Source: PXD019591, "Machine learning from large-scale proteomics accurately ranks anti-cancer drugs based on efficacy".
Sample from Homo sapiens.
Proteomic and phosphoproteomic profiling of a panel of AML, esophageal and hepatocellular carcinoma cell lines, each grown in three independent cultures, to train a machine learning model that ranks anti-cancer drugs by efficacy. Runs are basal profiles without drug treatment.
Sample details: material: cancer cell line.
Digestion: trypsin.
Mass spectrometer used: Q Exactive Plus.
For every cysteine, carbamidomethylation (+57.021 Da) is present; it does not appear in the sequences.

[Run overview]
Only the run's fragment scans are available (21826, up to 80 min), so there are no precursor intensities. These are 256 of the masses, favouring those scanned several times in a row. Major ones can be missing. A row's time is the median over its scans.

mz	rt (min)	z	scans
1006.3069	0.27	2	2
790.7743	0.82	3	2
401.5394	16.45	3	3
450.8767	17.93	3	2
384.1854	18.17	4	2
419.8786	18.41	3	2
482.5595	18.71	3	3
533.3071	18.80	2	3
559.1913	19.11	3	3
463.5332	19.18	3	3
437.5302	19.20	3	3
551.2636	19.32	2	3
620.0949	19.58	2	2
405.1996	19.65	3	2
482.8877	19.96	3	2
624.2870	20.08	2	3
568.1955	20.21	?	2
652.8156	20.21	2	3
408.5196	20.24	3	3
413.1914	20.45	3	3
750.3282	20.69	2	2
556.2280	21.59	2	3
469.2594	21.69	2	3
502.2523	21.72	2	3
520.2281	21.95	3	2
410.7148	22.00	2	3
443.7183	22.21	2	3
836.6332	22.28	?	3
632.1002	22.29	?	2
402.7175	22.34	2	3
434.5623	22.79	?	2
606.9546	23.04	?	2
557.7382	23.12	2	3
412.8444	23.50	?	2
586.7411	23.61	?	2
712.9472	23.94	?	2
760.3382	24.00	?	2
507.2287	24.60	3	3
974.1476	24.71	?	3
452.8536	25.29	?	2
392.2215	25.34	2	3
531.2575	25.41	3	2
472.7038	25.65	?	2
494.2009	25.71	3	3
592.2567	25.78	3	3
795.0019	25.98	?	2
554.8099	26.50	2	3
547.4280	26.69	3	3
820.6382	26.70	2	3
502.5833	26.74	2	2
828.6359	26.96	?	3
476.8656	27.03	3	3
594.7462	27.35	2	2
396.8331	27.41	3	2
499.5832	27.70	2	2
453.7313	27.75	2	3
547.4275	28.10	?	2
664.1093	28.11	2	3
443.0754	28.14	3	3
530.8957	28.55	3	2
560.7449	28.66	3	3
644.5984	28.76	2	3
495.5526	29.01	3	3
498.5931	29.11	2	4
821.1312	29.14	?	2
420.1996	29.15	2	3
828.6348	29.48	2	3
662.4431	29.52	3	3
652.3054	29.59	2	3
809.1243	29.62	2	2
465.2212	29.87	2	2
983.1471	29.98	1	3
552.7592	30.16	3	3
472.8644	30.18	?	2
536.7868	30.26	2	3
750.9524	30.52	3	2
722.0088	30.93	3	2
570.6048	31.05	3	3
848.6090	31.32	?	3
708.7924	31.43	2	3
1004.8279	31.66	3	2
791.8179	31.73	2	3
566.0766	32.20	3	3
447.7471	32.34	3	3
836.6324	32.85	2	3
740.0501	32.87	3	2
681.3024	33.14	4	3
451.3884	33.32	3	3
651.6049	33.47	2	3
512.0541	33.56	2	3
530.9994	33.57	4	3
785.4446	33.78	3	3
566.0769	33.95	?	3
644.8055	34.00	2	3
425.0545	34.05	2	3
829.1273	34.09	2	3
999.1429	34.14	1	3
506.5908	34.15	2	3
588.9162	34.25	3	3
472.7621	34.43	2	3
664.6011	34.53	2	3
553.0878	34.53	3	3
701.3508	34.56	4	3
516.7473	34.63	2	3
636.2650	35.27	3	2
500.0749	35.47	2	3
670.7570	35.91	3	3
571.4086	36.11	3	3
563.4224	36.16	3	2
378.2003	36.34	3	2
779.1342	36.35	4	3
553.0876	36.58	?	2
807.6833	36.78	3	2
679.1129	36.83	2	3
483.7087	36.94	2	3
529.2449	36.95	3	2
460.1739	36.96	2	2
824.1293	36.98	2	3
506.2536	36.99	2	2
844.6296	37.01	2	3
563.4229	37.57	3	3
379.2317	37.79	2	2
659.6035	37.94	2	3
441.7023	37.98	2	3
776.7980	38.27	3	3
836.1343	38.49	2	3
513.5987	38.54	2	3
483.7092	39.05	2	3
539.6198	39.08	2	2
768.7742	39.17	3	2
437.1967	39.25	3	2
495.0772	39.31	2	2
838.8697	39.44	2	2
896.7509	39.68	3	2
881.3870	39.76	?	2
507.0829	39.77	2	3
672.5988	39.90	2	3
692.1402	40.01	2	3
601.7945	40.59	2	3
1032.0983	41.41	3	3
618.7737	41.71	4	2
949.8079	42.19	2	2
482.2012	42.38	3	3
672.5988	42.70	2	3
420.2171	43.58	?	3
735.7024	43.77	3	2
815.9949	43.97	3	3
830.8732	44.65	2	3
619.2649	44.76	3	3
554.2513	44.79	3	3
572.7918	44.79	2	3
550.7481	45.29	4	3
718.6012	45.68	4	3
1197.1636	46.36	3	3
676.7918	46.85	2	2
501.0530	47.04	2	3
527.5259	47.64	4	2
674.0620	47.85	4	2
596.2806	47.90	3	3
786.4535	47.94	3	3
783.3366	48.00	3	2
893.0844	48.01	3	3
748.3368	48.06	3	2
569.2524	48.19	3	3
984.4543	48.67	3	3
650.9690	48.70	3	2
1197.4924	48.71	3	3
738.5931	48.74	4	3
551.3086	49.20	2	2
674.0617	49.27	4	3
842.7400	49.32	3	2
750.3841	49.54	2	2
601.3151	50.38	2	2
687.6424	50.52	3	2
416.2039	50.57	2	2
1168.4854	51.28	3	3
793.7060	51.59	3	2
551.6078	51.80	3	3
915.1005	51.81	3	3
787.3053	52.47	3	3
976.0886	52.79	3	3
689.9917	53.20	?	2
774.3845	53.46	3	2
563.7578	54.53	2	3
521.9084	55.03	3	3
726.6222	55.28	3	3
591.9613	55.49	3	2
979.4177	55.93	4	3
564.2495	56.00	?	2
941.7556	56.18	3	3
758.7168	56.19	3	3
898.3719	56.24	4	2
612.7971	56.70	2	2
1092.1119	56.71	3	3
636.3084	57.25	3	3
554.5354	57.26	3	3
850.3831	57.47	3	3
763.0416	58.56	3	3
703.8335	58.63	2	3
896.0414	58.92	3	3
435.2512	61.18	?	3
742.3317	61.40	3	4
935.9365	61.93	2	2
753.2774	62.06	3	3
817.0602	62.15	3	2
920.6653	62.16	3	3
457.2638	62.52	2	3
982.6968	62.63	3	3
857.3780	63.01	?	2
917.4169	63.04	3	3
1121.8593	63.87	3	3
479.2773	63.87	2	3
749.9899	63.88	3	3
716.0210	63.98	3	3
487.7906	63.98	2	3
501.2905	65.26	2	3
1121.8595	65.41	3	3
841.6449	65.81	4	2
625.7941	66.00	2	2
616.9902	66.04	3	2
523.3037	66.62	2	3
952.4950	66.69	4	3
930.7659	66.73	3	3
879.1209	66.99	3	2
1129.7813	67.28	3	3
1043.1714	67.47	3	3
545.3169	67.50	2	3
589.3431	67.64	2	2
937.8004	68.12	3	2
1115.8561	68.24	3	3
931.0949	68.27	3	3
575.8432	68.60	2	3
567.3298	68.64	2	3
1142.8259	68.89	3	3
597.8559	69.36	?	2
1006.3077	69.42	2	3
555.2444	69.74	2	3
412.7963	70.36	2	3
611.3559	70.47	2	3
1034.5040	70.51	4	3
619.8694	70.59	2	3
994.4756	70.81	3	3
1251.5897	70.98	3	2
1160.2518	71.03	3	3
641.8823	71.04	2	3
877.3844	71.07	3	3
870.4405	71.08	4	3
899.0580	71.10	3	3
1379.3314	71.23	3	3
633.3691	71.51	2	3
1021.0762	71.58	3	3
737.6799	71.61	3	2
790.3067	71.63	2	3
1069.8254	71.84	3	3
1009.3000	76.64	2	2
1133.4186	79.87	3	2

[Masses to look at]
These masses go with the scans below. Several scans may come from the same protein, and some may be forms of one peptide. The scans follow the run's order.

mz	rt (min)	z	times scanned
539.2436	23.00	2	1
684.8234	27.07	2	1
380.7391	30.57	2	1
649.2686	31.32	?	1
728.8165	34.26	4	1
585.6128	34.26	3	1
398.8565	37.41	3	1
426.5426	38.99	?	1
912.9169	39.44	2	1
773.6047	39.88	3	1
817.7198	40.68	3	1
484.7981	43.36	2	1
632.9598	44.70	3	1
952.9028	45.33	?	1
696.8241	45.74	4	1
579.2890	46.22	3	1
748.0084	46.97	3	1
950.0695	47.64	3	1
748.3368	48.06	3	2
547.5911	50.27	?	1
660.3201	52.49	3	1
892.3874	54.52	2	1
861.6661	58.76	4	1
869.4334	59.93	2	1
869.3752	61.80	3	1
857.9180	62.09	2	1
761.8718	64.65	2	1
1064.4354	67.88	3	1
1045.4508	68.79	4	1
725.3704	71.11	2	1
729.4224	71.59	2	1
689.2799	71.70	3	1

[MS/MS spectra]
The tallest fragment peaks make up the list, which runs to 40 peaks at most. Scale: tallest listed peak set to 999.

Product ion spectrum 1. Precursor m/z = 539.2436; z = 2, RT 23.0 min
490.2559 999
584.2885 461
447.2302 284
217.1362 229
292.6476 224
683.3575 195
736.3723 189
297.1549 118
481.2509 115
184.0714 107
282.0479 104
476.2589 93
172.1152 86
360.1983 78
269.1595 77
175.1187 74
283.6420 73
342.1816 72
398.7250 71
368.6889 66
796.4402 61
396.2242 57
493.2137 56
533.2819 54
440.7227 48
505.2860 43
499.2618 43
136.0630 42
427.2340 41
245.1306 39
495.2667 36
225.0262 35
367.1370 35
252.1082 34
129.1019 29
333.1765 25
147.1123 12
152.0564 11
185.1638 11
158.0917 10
Assigned peaks:
175.1187  y1
360.1983  y4
447.2302  y5
584.2885  y6
292.6476  y6++
683.3575  y7
342.1816  y7++
796.4402  y8
398.7250  y8++
427.2340  y9++
225.0262  b2
282.0479  b3
158.0917  y1-NH3
283.6420  y6-H2O++
333.1765  y7-H2O++
184.0714  b3-H3PO4
297.1549  b4-H3PO4
396.2242  b5-H3PO4
533.2819  b6-H3PO4
490.2559  precursor-H3PO4++
Likeliest peptide: S(+79.97)GGLVHSGGAR - 99%
Source protein: PML-RARA-regulated adapter molecule 1 (PRAM1, Q96QH2)

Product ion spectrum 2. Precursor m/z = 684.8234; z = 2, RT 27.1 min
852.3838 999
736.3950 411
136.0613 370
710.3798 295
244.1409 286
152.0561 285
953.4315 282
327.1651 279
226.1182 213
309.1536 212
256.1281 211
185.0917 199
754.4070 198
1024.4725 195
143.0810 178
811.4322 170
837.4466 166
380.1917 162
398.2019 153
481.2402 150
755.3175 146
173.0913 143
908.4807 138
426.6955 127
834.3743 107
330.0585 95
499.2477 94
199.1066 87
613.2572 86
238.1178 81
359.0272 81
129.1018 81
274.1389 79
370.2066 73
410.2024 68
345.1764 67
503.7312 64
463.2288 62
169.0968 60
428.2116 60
Assigned peaks:
613.2572  y5
852.3838  y8
426.6955  y8++
953.4315  y9
1024.4725  y10
143.0810  b2
345.1764  b4
129.1018  y1-H2O
754.4070  y8-H3PO4
834.3743  y8-H2O
503.7312  y10-H2O++
226.1182  b3-H2O
327.1651  b4-H2O
398.2019  b5-H2O
499.2477  b6-H2O
169.0968  internal PA
173.0913  internal AT
199.1066  internal TP
256.1281  internal ATT-H2O
274.1389  internal ATT
Likeliest peptide: AATTATPAATTS(+79.97)PK - 65%; AATTATPAAT(+79.97)TSPK - 10%; AATTATPAATT(+79.97)SPK - 10%
Source protein: Ras-responsive element-binding protein 1 (RREB1, Q92766)

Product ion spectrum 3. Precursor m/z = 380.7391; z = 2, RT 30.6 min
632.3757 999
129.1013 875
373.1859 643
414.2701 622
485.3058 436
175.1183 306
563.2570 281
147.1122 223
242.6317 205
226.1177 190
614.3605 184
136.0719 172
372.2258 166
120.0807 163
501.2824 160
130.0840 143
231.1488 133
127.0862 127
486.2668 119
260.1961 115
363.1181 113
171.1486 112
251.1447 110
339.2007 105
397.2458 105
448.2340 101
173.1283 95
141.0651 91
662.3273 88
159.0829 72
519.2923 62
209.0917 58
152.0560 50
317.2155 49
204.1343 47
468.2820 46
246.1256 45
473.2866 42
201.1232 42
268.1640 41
Assigned peaks: nothing assigned
Likeliest peptide: none found

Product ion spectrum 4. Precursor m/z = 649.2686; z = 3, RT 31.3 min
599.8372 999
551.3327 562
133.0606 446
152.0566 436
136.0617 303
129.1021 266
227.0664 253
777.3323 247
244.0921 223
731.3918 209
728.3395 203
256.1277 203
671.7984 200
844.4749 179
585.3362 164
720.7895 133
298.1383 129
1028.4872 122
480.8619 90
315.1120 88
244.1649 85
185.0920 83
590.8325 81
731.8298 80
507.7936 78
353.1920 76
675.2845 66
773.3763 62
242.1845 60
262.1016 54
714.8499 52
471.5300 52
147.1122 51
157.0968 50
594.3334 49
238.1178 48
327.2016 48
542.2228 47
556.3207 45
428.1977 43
Assigned peaks:
133.0606  y1
262.1016  y2
242.1845  b2
777.3323  b7
720.7895  b13++
244.0921  y2-H2O
1028.4872  b10-H3PO4
671.7984  b13-H3PO4++
728.3395  b14-H3PO4++
315.1120  internal PGC
428.1977  internal PGCL
Likeliest peptide: LKGSSHS(+79.97)PDHPGCLMEN - 45%; LKGSS(+79.97)HSPDHPGCLMEN - 25%; LKGS(+79.97)SHSPDHPGCLMEN - 20%
Source protein: Snurportin-1 (SNUPN, O95149)

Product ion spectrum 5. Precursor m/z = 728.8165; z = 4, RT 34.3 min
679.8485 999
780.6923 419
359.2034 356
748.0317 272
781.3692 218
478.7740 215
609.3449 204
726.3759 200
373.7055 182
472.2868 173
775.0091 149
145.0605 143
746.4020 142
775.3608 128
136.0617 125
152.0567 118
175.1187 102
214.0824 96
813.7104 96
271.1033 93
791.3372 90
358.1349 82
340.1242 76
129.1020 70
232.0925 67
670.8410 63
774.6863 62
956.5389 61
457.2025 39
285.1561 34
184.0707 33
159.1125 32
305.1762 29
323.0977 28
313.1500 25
Assigned peaks:
175.1187  y1
359.2034  y3
472.2868  y4
609.3449  y5
305.1762  y5++
746.4020  y6
373.7055  y6++
956.5389  y8
478.7740  y8++
775.3608  y13++
145.0605  b2
232.0925  b3
726.3759  y13-H3PO4++
214.0824  b3-H2O
271.1033  b4-H2O
358.1349  b5-H2O
457.2025  b6-H2O
313.1500  internal PSQ
Likeliest peptide: SGSGSVGNGSSRYS(+79.97)PSQNS(+79.97)PIHHIPSR - 45%; SGSGSVGNGSSRYS(+79.97)PS(+79.97)QNSPIHHIPSR - 10%; SGSGS(+79.97)VGNGSSRYSPSQNS(+79.97)PIHHIPSR - 5%; SGSGSVGNGSS(+79.97)RYSPSQNS(+79.97)PIHHIPSR - 5%; none of these - 35%
Source protein: Bcl-2-associated transcription factor 1 (BCLAF1, Q9NYF8), if the peptide is right

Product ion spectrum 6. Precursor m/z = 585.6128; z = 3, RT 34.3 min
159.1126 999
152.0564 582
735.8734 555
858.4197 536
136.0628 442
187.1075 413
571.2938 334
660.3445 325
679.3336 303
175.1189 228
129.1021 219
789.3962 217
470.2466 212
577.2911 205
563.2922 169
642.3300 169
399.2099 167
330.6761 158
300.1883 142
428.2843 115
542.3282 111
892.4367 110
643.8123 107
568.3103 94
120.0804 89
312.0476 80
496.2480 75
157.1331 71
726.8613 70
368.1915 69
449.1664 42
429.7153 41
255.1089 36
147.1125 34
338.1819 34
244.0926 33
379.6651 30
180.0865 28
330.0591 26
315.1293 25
Assigned peaks:
175.1189  y1
399.2099  y3
470.2466  y4
571.2938  y5
642.3300  y6
789.3962  y7
187.1075  b2
300.1883  b3
858.4197  y8-H3PO4
429.7153  y8-H3PO4++
643.8123  y12-H3PO4++
679.3336  y13-H3PO4++
735.8734  y14-H3PO4++
159.1126  a2
244.0926  internal DQ
315.1293  internal ADQ
120.0804  immonium F
Likeliest peptide: SVLADQGKS(+79.97)FATASHR - 99%
Source protein: Bcl-2-associated transcription factor 1 (BCLAF1, Q9NYF8)

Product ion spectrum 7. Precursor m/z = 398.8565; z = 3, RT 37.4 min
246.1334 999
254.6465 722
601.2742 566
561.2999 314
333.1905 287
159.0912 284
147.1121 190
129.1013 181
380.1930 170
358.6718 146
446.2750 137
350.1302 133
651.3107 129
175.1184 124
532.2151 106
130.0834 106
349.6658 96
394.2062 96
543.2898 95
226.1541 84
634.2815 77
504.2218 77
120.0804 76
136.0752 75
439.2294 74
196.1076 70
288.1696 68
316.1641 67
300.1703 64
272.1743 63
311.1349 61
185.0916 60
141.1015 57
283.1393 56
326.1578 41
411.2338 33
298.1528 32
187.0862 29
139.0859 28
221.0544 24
Assigned peaks:
147.1121  y1
333.1905  y2
446.2750  y3
561.2999  y4
226.1541  b2
129.1013  y1-H2O
316.1641  y2-NH3
543.2898  y4-H2O
439.2294  b5-H3PO4
651.3107  b7-H3PO4
326.1578  b7-H3PO4++
159.0912  immonium W
Likeliest peptide: KPSGS(+79.97)PDLWK - 80%; KPS(+79.97)GSPDLWK - 20%
Source protein: Chromosome alignment-maintaining phosphoprotein 1 (CHAMP1, Q96JM3)

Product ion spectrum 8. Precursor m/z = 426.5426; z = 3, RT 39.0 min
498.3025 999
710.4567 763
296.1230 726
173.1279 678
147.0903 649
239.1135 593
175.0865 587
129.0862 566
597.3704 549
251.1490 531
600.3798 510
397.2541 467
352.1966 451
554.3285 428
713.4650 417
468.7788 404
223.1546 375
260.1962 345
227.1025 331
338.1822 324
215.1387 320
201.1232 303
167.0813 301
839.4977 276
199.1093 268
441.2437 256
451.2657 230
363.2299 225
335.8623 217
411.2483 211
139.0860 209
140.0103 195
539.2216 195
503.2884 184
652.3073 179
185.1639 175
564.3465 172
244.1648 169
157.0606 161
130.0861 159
Assigned peaks:
260.1962  y2
397.2541  y3
498.3025  y4
597.3704  y5
710.4567  y6
839.4977  y7
468.7788  y8++
130.0861  y1-NH3
411.2483  y7-H2O++
503.2884  y9-H3PO4++
157.0606  b2-H2O
338.1822  internal VTH
352.1966  internal THL
451.2657  internal LVTH
Likeliest peptide: SSS(+79.97)PELVTHLK - 85%; SS(+79.97)SPELVTHLK - 10%; S(+79.97)SSPELVTHLK - 5%
Source protein: Rho GTPase-activating protein 1 (ARHGAP1, Q07960)

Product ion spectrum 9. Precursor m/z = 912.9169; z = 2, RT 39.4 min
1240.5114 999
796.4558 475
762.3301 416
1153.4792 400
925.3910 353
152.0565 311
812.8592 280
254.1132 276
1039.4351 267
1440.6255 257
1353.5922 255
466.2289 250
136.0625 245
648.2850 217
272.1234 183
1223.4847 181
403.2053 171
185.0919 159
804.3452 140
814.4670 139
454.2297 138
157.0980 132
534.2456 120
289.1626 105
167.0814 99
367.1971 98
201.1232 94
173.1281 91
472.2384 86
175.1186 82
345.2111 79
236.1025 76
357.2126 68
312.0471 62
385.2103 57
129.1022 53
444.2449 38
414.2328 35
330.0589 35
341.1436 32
Assigned peaks:
175.1186  y1
289.1626  y2
403.2053  y3
534.2456  y4
648.2850  y5
762.3301  y6
925.3910  y7
1039.4351  y8
1153.4792  y9
1240.5114  y10
1353.5922  y11
1440.6255  y12
812.8592  y14++
201.1232  b2
385.2103  b4
472.2384  b5
1223.4847  y10-NH3
804.3452  y14-NH3++
367.1971  b4-H2O
454.2297  b5-H2O
173.1281  a2
357.2126  a4
444.2449  a5
157.0980  internal SP-CO
167.0814  internal SP-H2O
185.0919  internal SP
254.1132  internal SPS-H2O
272.1234  internal SPS
Likeliest peptide: ISPSSLSNNYNNMNNR - 99%
Source protein: Ubiquitin carboxyl-terminal hydrolase 15 (USP15, Q9Y4E8)

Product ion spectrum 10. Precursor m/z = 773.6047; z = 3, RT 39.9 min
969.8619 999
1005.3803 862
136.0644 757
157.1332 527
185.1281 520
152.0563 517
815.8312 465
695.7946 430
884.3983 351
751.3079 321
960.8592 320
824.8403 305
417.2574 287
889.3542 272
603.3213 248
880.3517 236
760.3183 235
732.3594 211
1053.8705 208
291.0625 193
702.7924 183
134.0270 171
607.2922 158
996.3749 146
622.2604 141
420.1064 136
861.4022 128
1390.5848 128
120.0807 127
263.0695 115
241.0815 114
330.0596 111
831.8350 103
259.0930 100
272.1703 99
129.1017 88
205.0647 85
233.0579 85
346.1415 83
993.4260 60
Assigned peaks: nothing assigned
Likeliest peptide: no confident match

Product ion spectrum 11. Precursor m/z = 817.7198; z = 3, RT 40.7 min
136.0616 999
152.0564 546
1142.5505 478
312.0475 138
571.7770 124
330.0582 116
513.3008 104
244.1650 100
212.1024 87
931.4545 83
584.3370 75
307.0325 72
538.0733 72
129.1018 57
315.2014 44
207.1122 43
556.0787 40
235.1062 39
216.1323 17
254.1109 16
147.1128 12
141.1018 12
Assigned peaks:
147.1128  y1
244.1650  y2
513.3008  y5
584.3370  y6
931.4545  y9
1142.5505  y11
571.7770  y11++
315.2014  b3
129.1018  y1-H2O
Likeliest peptide: VSKS(+79.97)PSPASTSTVPNMTDAPTAPK - 35%; VSKSPS(+79.97)PASTSTVPNMTDAPTAPK - 25%; VS(+79.97)KSPSPASTSTVPNMTDAPTAPK - 5%; VSKSPSPASTS(+79.97)TVPNMTDAPTAPK - 5%; none of these - 30%
Source protein: Little elongation complex subunit 2 (ICE2, Q659A1), if the peptide is right

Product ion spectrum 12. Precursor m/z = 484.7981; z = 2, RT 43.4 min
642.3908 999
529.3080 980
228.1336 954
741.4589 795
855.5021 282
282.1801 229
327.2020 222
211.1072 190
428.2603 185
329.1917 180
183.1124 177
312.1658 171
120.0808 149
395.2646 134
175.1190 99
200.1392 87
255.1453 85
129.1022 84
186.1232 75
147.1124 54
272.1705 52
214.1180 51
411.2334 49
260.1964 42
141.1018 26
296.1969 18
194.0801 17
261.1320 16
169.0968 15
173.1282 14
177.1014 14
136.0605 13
Assigned peaks:
175.1190  y1
272.1705  y2
329.1917  y3
428.2603  y4
529.3080  y5
642.3908  y6
741.4589  y7
855.5021  y8
228.1336  b2
327.2020  b3
255.1453  y2-NH3
312.1658  y3-NH3
411.2334  y4-NH3
211.1072  b2-NH3
200.1392  a2
186.1232  internal NV-CO
214.1180  internal NV
Likeliest peptide: LNVITVGPR - 99%
Source protein: Catalase (CAT, P04040)

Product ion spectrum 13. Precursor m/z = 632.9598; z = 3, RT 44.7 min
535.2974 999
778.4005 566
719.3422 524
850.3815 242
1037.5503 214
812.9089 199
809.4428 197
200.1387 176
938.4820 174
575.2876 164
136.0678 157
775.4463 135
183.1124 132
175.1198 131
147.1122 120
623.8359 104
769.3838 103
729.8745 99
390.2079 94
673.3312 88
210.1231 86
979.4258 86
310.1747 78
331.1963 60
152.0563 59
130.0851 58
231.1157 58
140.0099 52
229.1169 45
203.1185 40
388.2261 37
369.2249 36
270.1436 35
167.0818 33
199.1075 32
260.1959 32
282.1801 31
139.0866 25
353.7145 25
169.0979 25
Assigned peaks:
175.1198  y1
390.2079  y3
575.2876  y5
719.3422  y7
850.3815  y8
979.4258  y9
673.3312  y12++
729.8745  y13++
778.4005  y14++
812.9089  y15-H3PO4++
Likeliest peptide: SSS(+79.97)PIRLPEMSGGQTNR - 95%
Source protein: 1-phosphatidylinositol 3-phosphate 5-kinase (PIKFYVE, Q9Y2I7)

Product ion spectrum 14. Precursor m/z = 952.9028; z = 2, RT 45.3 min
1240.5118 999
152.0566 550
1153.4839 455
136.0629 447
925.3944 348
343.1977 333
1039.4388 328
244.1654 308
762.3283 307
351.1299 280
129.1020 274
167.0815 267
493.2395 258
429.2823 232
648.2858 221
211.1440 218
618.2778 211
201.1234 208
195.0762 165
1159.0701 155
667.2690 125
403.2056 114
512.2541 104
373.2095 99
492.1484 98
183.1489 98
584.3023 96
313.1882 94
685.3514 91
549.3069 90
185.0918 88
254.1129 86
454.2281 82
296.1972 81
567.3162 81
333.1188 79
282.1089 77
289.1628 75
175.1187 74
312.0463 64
Assigned peaks:
175.1187  y1
289.1628  y2
403.2056  y3
648.2858  y5
762.3283  y6
925.3944  y7
1039.4388  y8
1153.4839  y9
1240.5118  y10
201.1234  b2
454.2281  b5-H3PO4
567.3162  b6-H3PO4
Likeliest peptide: ISPS(+79.97)SLSNNYNNMNNR - 45%; ISPSS(+79.97)LSNNYNNMNNR - 45%; IS(+79.97)PSSLSNNYNNMNNR - 5%
Source protein: Ubiquitin carboxyl-terminal hydrolase 15 (USP15, Q9Y4E8)

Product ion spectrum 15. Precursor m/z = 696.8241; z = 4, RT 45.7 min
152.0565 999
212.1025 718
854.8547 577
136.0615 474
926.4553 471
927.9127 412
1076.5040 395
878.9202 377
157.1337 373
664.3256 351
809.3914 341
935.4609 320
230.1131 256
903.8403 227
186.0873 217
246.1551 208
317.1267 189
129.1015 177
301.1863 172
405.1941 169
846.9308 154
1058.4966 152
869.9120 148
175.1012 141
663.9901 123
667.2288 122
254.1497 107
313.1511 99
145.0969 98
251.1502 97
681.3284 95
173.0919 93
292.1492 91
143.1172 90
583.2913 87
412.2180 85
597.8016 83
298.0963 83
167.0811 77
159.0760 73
Assigned peaks:
246.1551  y2
583.2913  y5
292.1492  y5++
809.3914  y7
405.1941  y7++
927.9127  y17++
159.0760  b2
230.1131  b3
1076.5040  y10-H3PO4
878.9202  y17-H3PO4++
935.4609  y18-H3PO4++
212.1025  b3-H2O
412.2180  b5-H2O
317.1267  internal MGQ
Likeliest peptide: ASAVTAMGQLSSQGLHAPTS(+79.97)PEHAEAR - 70%; ASAVTAMGQLSSQGLHAPT(+79.97)SPEHAEAR - 20%
Source protein: Integrator complex assembly factor BRAT1 (BRAT1, Q6PJG6)

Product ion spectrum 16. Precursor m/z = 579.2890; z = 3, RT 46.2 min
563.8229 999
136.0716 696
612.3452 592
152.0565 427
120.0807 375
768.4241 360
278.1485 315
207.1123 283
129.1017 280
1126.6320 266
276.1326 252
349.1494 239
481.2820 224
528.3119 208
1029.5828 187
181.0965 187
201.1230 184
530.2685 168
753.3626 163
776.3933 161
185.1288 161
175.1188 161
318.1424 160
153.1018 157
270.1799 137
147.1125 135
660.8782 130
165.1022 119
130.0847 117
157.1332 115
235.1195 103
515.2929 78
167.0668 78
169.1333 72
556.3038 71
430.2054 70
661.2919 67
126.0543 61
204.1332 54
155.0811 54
Assigned peaks:
147.1125  y1
204.1332  y2
528.3119  y5
1029.5828  y10
515.2929  y10++
1126.6320  y11
563.8229  y11++
612.3452  y12++
660.8782  y13++
129.1017  y1-H2O
130.0847  y1-NH3
318.1424  b3-H3PO4
207.1123  a2
Likeliest peptide: AYT(+79.97)PPPPLGPHPNLGK - 90%
Source protein: Probable helicase with zinc finger domain (HELZ, P42694)

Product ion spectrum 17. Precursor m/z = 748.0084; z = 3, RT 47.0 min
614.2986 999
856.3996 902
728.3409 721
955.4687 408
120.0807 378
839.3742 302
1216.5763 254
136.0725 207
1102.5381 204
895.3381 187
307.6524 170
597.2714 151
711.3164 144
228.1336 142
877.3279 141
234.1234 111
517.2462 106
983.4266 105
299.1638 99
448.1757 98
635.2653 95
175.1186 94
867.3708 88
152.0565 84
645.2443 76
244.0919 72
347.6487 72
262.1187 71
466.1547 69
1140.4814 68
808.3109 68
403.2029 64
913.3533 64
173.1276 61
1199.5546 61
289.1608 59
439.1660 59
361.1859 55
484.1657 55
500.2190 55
Assigned peaks:
175.1186  y1
289.1608  y2
403.2029  y3
517.2462  y4
614.2986  y5
307.6524  y5++
728.3409  y6
856.3996  y7
955.4687  y8
1102.5381  y9
1216.5763  y10
244.0919  b2
913.3533  b9
1140.4814  b11
500.2190  y4-NH3
597.2714  y5-NH3
711.3164  y6-NH3
839.3742  y7-NH3
1199.5546  y10-NH3
645.2443  b7-H2O
808.3109  b8-H2O
895.3381  b9-H2O
228.1336  internal IN
234.1234  internal NF-CO
262.1187  internal NF
361.1859  internal NFV
120.0807  immonium F
Likeliest peptide: QDSSTGSYSINFVQNPNNNR - 99%
Source protein: Tetratricopeptide repeat protein 1 (TTC1, Q99614)

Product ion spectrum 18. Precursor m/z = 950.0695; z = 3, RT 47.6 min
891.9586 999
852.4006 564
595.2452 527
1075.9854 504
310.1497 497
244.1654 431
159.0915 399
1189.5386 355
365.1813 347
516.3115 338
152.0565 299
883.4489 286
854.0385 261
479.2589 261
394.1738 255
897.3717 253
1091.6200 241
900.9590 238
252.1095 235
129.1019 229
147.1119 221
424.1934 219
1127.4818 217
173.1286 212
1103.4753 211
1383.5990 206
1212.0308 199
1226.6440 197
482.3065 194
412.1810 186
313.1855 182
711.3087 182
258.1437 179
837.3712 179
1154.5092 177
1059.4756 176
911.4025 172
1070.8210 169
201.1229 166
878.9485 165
Assigned peaks:
147.1119  y1
244.1654  y2
595.2452  y5
837.3712  y7
1103.4753  y9
310.1497  b3
424.1934  b4
711.3087  b7
897.3717  b9
1127.4818  b20++
129.1019  y1-H2O
313.1855  y3-H3PO4
Likeliest peptide: TAHNSEAADLEESFNEHELEPSS(+79.97)PK - 85%; none of these - 15%
Source protein: a variant or close relative of PHD finger protein 6 (PHF6, Q8IWS0)

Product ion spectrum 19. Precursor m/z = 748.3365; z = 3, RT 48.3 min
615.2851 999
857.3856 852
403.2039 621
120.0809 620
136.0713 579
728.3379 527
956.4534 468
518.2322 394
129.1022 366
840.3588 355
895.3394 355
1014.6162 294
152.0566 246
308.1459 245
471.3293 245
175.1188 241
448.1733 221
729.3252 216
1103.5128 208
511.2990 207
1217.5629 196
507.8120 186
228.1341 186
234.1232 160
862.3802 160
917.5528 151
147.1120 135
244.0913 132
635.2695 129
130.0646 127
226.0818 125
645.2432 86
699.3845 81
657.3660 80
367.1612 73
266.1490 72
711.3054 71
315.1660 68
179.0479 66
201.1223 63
Compared with scan 17, the neutral mass is about 0.98 Da heavier. The peaks in common include scan 17's b2, y1 and y3. Shifted by that mass, divided by the ion's charge: scan 17's y4 to 518.2322, y5 to 615.2851, y5++ to 308.1459, y6 to 729.3252, y7 to 857.3856.
Assigned peaks:
175.1188  y1
403.2039  y3
518.2322  y4
615.2851  y5
308.1459  y5++
729.3252  y6
857.3856  y7
956.4534  y8
1103.5128  y9
1217.5629  y10
244.0913  b2
840.3588  y7-NH3
226.0818  b2-H2O
645.2432  b7-H2O
895.3394  b9-H2O
201.1223  internal SI
228.1341  internal IN
315.1660  internal SIN
120.0809  immonium F
Likeliest peptide: QDSSTGSYSINFVQNPN(+0.98)NNR - 95%
Source protein: Tetratricopeptide repeat protein 1 (TTC1, Q99614)

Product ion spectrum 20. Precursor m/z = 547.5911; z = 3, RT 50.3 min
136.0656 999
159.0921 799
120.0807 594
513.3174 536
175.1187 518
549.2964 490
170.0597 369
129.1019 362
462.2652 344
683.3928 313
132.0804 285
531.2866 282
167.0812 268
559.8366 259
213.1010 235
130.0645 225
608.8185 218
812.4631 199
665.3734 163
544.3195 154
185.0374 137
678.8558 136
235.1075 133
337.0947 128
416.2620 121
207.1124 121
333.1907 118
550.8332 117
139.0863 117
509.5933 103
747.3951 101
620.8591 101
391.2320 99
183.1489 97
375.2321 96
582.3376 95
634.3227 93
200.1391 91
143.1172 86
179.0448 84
Assigned peaks:
175.1187  y1
416.2620  y3
513.3174  y4
608.8185  y10++
582.3376  y5-H3PO4
683.3928  y6-H3PO4
559.8366  y10-H3PO4++
678.8558  y12-H3PO4++
634.3227  b6-H3PO4
159.0921  immonium W
Likeliest peptide: WAS(+79.97)PPLKTS(+79.97)PQLR - 95%
Source protein: Histone-lysine N-methyltransferase 2B (KMT2B, Q9UMN6)

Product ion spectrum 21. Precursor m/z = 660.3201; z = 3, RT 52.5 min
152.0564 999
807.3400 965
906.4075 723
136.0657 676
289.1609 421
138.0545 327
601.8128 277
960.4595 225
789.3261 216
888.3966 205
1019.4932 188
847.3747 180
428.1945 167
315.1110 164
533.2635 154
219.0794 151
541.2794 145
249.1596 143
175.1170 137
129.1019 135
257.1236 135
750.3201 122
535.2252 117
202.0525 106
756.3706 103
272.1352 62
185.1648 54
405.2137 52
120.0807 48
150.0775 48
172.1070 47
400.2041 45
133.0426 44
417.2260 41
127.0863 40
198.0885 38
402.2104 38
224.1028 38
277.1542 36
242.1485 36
Assigned peaks:
175.1170  y1
289.1609  y2
535.2252  y4
750.3201  y6
807.3400  y7
906.4075  y8
1019.4932  y9
277.1542  b2
405.2137  b3
847.3747  b7
960.4595  b8
272.1352  y2-NH3
789.3261  y7-H2O
888.3966  y8-H2O
249.1596  a2
242.1485  internal LQ
257.1236  internal QQ
315.1110  internal PGC
428.1945  internal PGCL
541.2794  internal PGCLL
133.0426  immonium C(cam)
Likeliest peptide: YLQQPGCLLVGTNMDNR - 99%
Source protein: Glycerol-3-phosphate phosphatase (PGP, A6NDG6)

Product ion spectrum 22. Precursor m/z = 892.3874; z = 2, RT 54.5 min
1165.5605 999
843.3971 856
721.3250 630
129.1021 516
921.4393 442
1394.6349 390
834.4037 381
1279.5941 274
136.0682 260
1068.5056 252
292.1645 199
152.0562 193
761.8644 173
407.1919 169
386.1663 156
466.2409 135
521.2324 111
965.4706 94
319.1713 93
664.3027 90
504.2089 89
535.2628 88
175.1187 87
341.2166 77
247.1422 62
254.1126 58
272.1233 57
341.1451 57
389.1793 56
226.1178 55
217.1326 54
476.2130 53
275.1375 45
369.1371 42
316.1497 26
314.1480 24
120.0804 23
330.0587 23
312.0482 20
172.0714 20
Assigned peaks:
175.1187  y1
319.1713  y3
466.2409  y4
292.1645  b2
407.1919  b3
521.2324  b4
965.4706  b8
535.2628  y5-H3PO4
664.3027  y6-H3PO4
721.3250  y7-H3PO4
834.4037  y8-H3PO4
921.4393  y9-H3PO4
1068.5056  y10-H3PO4
1165.5605  y11-H3PO4
1279.5941  y12-H3PO4
1394.6349  y13-H3PO4
761.8644  y14-H3PO4++
275.1375  b2-NH3
389.1793  b3-H2O
504.2089  b4-NH3
843.3971  precursor-H3PO4++
120.0804  immonium F
Likeliest peptide: YKDNPFSLGES(+79.97)FGSR - 99%
Source protein: ADP-ribosylation factor GTPase-activating protein 2 (ARFGAP2, Q8N6H7)

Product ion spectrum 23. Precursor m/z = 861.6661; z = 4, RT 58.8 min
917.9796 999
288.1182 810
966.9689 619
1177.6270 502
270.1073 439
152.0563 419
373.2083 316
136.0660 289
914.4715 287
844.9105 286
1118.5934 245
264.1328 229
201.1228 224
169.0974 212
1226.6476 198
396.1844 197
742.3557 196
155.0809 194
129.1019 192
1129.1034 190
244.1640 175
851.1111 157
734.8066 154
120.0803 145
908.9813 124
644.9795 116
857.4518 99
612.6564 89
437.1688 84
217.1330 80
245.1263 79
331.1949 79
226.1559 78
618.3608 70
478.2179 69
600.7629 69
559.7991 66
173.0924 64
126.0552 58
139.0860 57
Assigned peaks:
244.1640  y2
331.1949  y3
1118.5934  y11
559.7991  y11++
844.9105  y15++
966.9689  y17++
644.9795  y17+++
173.0924  b2
288.1182  b3
129.1019  y1-H2O
226.1559  y2-H2O
917.9796  y17-H3PO4++
1226.6476  y24-H3PO4++
155.0809  b2-H2O
270.1073  b3-H2O
169.0974  internal PA
217.1330  internal PF-CO
245.1263  internal PF
120.0803  immonium F
Likeliest peptide: ATDIPASAS(+79.97)PPPVAGVPFFKQS(+79.97)PGHQSPLASPK - 70%; ATDIPAS(+79.97)ASPPPVAGVPFFKQS(+79.97)PGHQSPLASPK - 15%
Source protein: Zinc finger protein 687 (ZNF687, Q8N1G0)

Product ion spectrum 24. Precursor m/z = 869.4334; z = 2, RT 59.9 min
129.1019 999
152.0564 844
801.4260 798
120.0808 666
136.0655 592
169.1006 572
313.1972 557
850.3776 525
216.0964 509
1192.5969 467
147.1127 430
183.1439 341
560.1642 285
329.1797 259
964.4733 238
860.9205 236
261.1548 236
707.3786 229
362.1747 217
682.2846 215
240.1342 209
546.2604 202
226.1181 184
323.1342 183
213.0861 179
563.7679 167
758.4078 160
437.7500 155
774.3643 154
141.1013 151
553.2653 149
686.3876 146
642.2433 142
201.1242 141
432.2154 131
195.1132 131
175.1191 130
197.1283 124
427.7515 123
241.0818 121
Assigned peaks:
147.1127  y1
261.1548  y2
432.2154  y4
546.2604  y5
774.3643  y7
313.1972  b2
686.3876  b5
801.4260  b6
964.4733  b7
1192.5969  b9
129.1019  a1
860.9205  precursor-NH3++
Likeliest peptide: (+43.01)-LRPIYDYLDNGNNK - 75%; none of these - 25%
Source protein: N-alpha-acetyltransferase 25, NatB auxiliary subunit (NAA25, Q14CX7), if the peptide is right

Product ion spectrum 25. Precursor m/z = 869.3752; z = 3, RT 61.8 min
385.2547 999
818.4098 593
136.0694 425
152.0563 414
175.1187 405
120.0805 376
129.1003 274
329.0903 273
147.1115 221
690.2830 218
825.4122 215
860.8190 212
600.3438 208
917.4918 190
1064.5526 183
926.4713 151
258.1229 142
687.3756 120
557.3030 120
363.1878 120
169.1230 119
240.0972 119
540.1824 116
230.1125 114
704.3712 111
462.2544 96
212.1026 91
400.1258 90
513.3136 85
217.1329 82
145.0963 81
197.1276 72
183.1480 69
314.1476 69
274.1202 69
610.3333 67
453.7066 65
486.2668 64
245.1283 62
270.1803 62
Assigned peaks:
175.1187  y1
385.2547  y3
513.3136  y4
600.3438  y5
687.3756  y6
690.2830  b6
240.0972  b2-H2O
230.1125  a2
120.0805  immonium F
Likeliest peptide: EQFGNNPFSSLAGNSDS(+79.97)SSSQPLR - 40%; EQFGNNPFSSLAGNSDSS(+79.97)SSQPLR - 30%; EQFGNNPFSSLAGNS(+79.97)DSSSSQPLR - 15%; none of these - 15%
Source protein: Ubiquilin-4 (UBQLN4, Q9NRR5)

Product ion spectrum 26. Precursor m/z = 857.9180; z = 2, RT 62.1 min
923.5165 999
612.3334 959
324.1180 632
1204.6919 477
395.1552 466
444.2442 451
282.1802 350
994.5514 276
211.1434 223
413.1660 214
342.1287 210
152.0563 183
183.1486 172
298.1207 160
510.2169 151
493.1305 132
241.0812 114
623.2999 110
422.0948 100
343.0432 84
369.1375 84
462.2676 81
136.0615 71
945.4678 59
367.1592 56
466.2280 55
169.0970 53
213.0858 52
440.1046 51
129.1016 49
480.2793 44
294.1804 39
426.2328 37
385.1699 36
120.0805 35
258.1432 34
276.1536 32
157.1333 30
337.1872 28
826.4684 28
Assigned peaks:
276.1536  y2
444.2442  y4
612.3334  y6
826.4684  y8
923.5165  y9
462.2676  y9++
994.5514  y10
1204.6919  y12
440.1046  b3
129.1016  y1-H2O
258.1432  y2-H2O
426.2328  y4-H2O
241.0812  b2-H3PO4
342.1287  b3-H3PO4
422.0948  b3-H2O
413.1660  b4-H3PO4
493.1305  b4-H2O
510.2169  b5-H3PO4
623.2999  b6-H3PO4
169.0970  internal AP
183.1486  internal PL-CO
211.1434  internal PL
282.1802  internal APL
337.1872  internal PAPA
466.2280  internal PAPAE
480.2793  internal PLAPT
Likeliest peptide: (+42.01)-S(+79.97)ETAPLAPTIPAPAEK - 95%
Source protein: Histone H1.3 (H1-3, P16402)

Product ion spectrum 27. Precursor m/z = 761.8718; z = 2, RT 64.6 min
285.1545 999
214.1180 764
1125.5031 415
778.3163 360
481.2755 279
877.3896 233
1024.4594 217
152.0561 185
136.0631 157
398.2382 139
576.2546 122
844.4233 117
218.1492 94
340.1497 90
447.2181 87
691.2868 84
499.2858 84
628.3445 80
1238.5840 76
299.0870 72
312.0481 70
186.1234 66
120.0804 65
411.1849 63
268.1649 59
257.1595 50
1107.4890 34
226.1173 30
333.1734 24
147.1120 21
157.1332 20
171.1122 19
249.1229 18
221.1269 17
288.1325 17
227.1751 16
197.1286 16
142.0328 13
Assigned peaks:
147.1120  y1
218.1492  y2
333.1734  y3
447.2181  y4
576.2546  y5
691.2868  y6
778.3163  y7
877.3896  y8
1024.4594  y9
1125.5031  y10
1238.5840  y11
214.1180  b2
285.1545  b3
398.2382  b4
499.2858  b5
1107.4890  y10-H2O
481.2755  b5-H2O
628.3445  b6-H2O
186.1234  a2
257.1595  a3
221.1269  internal TF-CO
249.1229  internal TF
120.0804  immonium F
Likeliest peptide: (+43.01)-GLAITFVSDENDAK - 90%
Source protein: ATP-dependent RNA helicase DDX39A (DDX39A, O00148) (or a close relative)

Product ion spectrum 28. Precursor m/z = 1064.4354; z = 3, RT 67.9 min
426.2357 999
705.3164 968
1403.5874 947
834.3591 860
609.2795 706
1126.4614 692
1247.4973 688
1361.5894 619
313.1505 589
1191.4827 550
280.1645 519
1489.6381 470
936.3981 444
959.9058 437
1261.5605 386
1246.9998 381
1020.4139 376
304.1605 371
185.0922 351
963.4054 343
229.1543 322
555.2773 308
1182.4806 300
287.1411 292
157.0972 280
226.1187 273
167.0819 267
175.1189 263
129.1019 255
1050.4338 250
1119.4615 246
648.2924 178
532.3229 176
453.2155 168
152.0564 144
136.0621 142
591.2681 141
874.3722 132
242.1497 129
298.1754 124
Assigned peaks:
175.1189  y1
304.1605  y2
591.2681  y5
648.2924  y6
705.3164  y7
834.3591  y8
963.4054  y9
1050.4338  y10
287.1411  b2
1119.4615  y11-H3PO4
1361.5894  y13-H3PO4
874.3722  y16-H3PO4++
1191.4827  y22-H3PO4++
453.2155  b4-H2O
280.1645  internal LPS-H2O
298.1754  internal LPS
426.2357  internal PSLQ
555.2773  internal PSLQE
Likeliest peptide: (+42.01)-MLPSLQESMDGDEKELES(+79.97)SEEGGSAEER - 90%
Source protein: Protein Njmu-R1 (C17orf75, Q9HAS0)

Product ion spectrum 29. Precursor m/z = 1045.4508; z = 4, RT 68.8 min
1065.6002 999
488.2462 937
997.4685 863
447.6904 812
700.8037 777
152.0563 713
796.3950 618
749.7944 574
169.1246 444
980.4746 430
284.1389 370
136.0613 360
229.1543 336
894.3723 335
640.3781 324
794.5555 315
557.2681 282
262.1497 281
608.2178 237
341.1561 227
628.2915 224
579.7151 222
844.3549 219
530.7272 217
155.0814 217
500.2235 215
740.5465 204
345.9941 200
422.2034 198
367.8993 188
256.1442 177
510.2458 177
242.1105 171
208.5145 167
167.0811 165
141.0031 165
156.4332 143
Assigned peaks:
262.1497  y2
488.2462  y4
894.3723  y8
447.6904  y8++
579.7151  y10++
608.2178  y11++
749.7944  y13++
500.2235  b4
997.4685  b9
557.2681  y5-H3PO4
796.3950  y8-H3PO4
530.7272  y10-H3PO4++
700.8037  y13-H3PO4++
155.0814  internal GP
256.1442  internal PW-CO
284.1389  internal PW
Likeliest peptide: QSHFPETLGPPSASS(+79.97)PESPVLAASPEPWGPS(+79.97)PAAS(+79.97)PESR - 15%; QSHFPETLGPPSASSPES(+79.97)PVLAASPEPWGPS(+79.97)PAAS(+79.97)PESR - 15%; QSHFPETLGPPSASSPESPVLAAS(+79.97)PEPWGPS(+79.97)PAAS(+79.97)PESR - 15%; none of these - 55%
Source protein: Chromosome alignment-maintaining phosphoprotein 1 (CHAMP1, Q96JM3), if the peptide is right

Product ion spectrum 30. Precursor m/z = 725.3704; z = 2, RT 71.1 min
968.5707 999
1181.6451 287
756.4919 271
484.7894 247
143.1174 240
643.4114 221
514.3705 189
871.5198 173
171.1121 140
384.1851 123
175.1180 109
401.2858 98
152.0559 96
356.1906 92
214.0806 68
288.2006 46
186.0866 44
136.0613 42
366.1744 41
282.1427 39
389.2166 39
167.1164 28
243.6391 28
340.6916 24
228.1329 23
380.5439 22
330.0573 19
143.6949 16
Assigned peaks:
175.1180  y1
288.2006  y2
401.2858  y3
514.3705  y4
643.4114  y5
756.4919  y6
871.5198  y7
968.5707  y8
484.7894  y8++
171.1121  b2
228.1329  b3
1181.6451  y11-H3PO4
384.1851  b5-H3PO4
143.1174  a2
Likeliest peptide: GLGSS(+79.97)PDLELLLR - 80%; GLGS(+79.97)SPDLELLLR - 20%
Source protein: Solute carrier family 35 member C2 (SLC35C2, Q9NQQ7)

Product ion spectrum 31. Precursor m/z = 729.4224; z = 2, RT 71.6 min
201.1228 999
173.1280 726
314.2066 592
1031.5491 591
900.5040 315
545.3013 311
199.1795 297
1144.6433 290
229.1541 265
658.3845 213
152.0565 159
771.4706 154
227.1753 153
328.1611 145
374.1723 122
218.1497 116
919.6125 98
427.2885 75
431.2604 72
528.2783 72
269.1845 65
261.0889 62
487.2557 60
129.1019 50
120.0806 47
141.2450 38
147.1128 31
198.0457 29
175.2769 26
Assigned peaks:
147.1128  y1
218.1497  y2
431.2604  y4
545.3013  y5
658.3845  y6
771.4706  y7
900.5040  y8
1031.5491  y9
1144.6433  y10
201.1228  b2
314.2066  b3
427.2885  b4
129.1019  y1-H2O
528.2783  y5-NH3
173.1280  a2
199.1795  internal LI-CO
227.1753  internal LI
261.0889  internal ME
328.1611  internal NNV
374.1723  internal IME
487.2557  internal LIME
Likeliest peptide: TVLIMELINNVAK - 99%
Source protein: ATP synthase F(1) complex subunit beta, mitochondrial (ATP5F1B, P06576)

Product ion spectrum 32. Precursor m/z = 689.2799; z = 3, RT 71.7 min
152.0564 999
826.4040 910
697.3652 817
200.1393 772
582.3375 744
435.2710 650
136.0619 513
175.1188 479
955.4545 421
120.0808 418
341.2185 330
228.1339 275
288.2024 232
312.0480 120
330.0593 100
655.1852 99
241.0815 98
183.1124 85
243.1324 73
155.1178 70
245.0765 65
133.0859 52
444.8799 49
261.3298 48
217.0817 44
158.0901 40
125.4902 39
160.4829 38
Assigned peaks:
175.1188  y1
288.2024  y2
435.2710  y3
582.3375  y4
697.3652  y5
826.4040  y6
955.4545  y7
228.1339  b2
341.2185  b3
158.0901  y1-NH3
200.1393  a2
217.0817  internal ED-CO
243.1324  internal LE
245.0765  internal ED
120.0808  immonium F
Likeliest peptide: NLLEDDS(+79.97)DEEEDFFLR - 99%
Source protein: Vesicle-associated membrane protein 4 (VAMP4, O75379)

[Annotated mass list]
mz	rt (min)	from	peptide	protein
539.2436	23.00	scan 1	S(+79.97)GGLVHSGGAR	PRAM1
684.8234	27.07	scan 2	AATTATPAATTS(+79.97)PK (site uncertain)	RREB1
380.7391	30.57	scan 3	unassigned	-
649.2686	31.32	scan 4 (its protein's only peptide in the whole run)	LKGSSHS(+79.97)PDHPGCLMEN (site uncertain)	SNUPN (rests on one peptide)
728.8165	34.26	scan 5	SGSGSVGNGSSRYS(+79.97)PSQNS(+79.97)PIHHIPSR (only a guess)	BCLAF1, if the peptide is right
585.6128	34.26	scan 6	SVLADQGKS(+79.97)FATASHR	BCLAF1
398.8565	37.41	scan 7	KPSGS(+79.97)PDLWK (site uncertain)	CHAMP1
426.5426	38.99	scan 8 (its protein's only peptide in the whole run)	SSS(+79.97)PELVTHLK (site uncertain)	ARHGAP1 (rests on one peptide)
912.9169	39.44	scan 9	ISPSSLSNNYNNMNNR	USP15
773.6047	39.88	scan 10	unassigned	-
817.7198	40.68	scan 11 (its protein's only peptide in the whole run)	VSKS(+79.97)PSPASTSTVPNMTDAPTAPK (only a guess)	ICE2, if the peptide is right (rests on one peptide)
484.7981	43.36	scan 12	LNVITVGPR	CAT
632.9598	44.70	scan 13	SSS(+79.97)PIRLPEMSGGQTNR	PIKFYVE
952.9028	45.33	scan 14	ISPS(+79.97)SLSNNYNNMNNR (site uncertain)	USP15
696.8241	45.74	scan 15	ASAVTAMGQLSSQGLHAPTS(+79.97)PEHAEAR (site uncertain)	BRAT1
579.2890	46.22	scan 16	AYT(+79.97)PPPPLGPHPNLGK	HELZ
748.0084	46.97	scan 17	QDSSTGSYSINFVQNPNNNR	TTC1
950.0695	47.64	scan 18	TAHNSEAADLEESFNEHELEPSS(+79.97)PK	a variant or close relative of PHF6
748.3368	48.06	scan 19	QDSSTGSYSINFVQNPN(+0.98)NNR	TTC1
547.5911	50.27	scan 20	WAS(+79.97)PPLKTS(+79.97)PQLR	KMT2B
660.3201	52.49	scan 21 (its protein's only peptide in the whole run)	YLQQPGCLLVGTNMDNR	PGP (rests on one peptide)
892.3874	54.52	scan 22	YKDNPFSLGES(+79.97)FGSR	ARFGAP2
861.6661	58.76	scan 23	ATDIPASAS(+79.97)PPPVAGVPFFKQS(+79.97)PGHQSPLASPK (site uncertain)	ZNF687
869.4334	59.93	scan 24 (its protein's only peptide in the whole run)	(+43.01)-LRPIYDYLDNGNNK (uncertain)	NAA25, if the peptide is right (rests on one peptide)
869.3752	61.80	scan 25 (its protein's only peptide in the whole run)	EQFGNNPFSSLAGNSDS(+79.97)SSSQPLR (site uncertain)	UBQLN4 (rests on one peptide)
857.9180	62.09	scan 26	(+42.01)-S(+79.97)ETAPLAPTIPAPAEK	H1-3
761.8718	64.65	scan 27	(+43.01)-GLAITFVSDENDAK	DDX39A (or a close relative)
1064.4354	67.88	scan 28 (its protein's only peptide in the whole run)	(+42.01)-MLPSLQESMDGDEKELES(+79.97)SEEGGSAEER	C17orf75 (rests on one peptide)
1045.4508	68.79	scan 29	QSHFPETLGPPSASS(+79.97)PESPVLAASPEPWGPS(+79.97)PAAS(+79.97)PESR (only a guess)	CHAMP1, if the peptide is right
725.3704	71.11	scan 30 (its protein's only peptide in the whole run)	GLGSS(+79.97)PDLELLLR (site uncertain)	SLC35C2 (rests on one peptide)
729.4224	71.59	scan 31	TVLIMELINNVAK	ATP5F1B
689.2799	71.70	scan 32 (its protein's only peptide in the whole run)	NLLEDDS(+79.97)DEEEDFFLR	VAMP4 (rests on one peptide)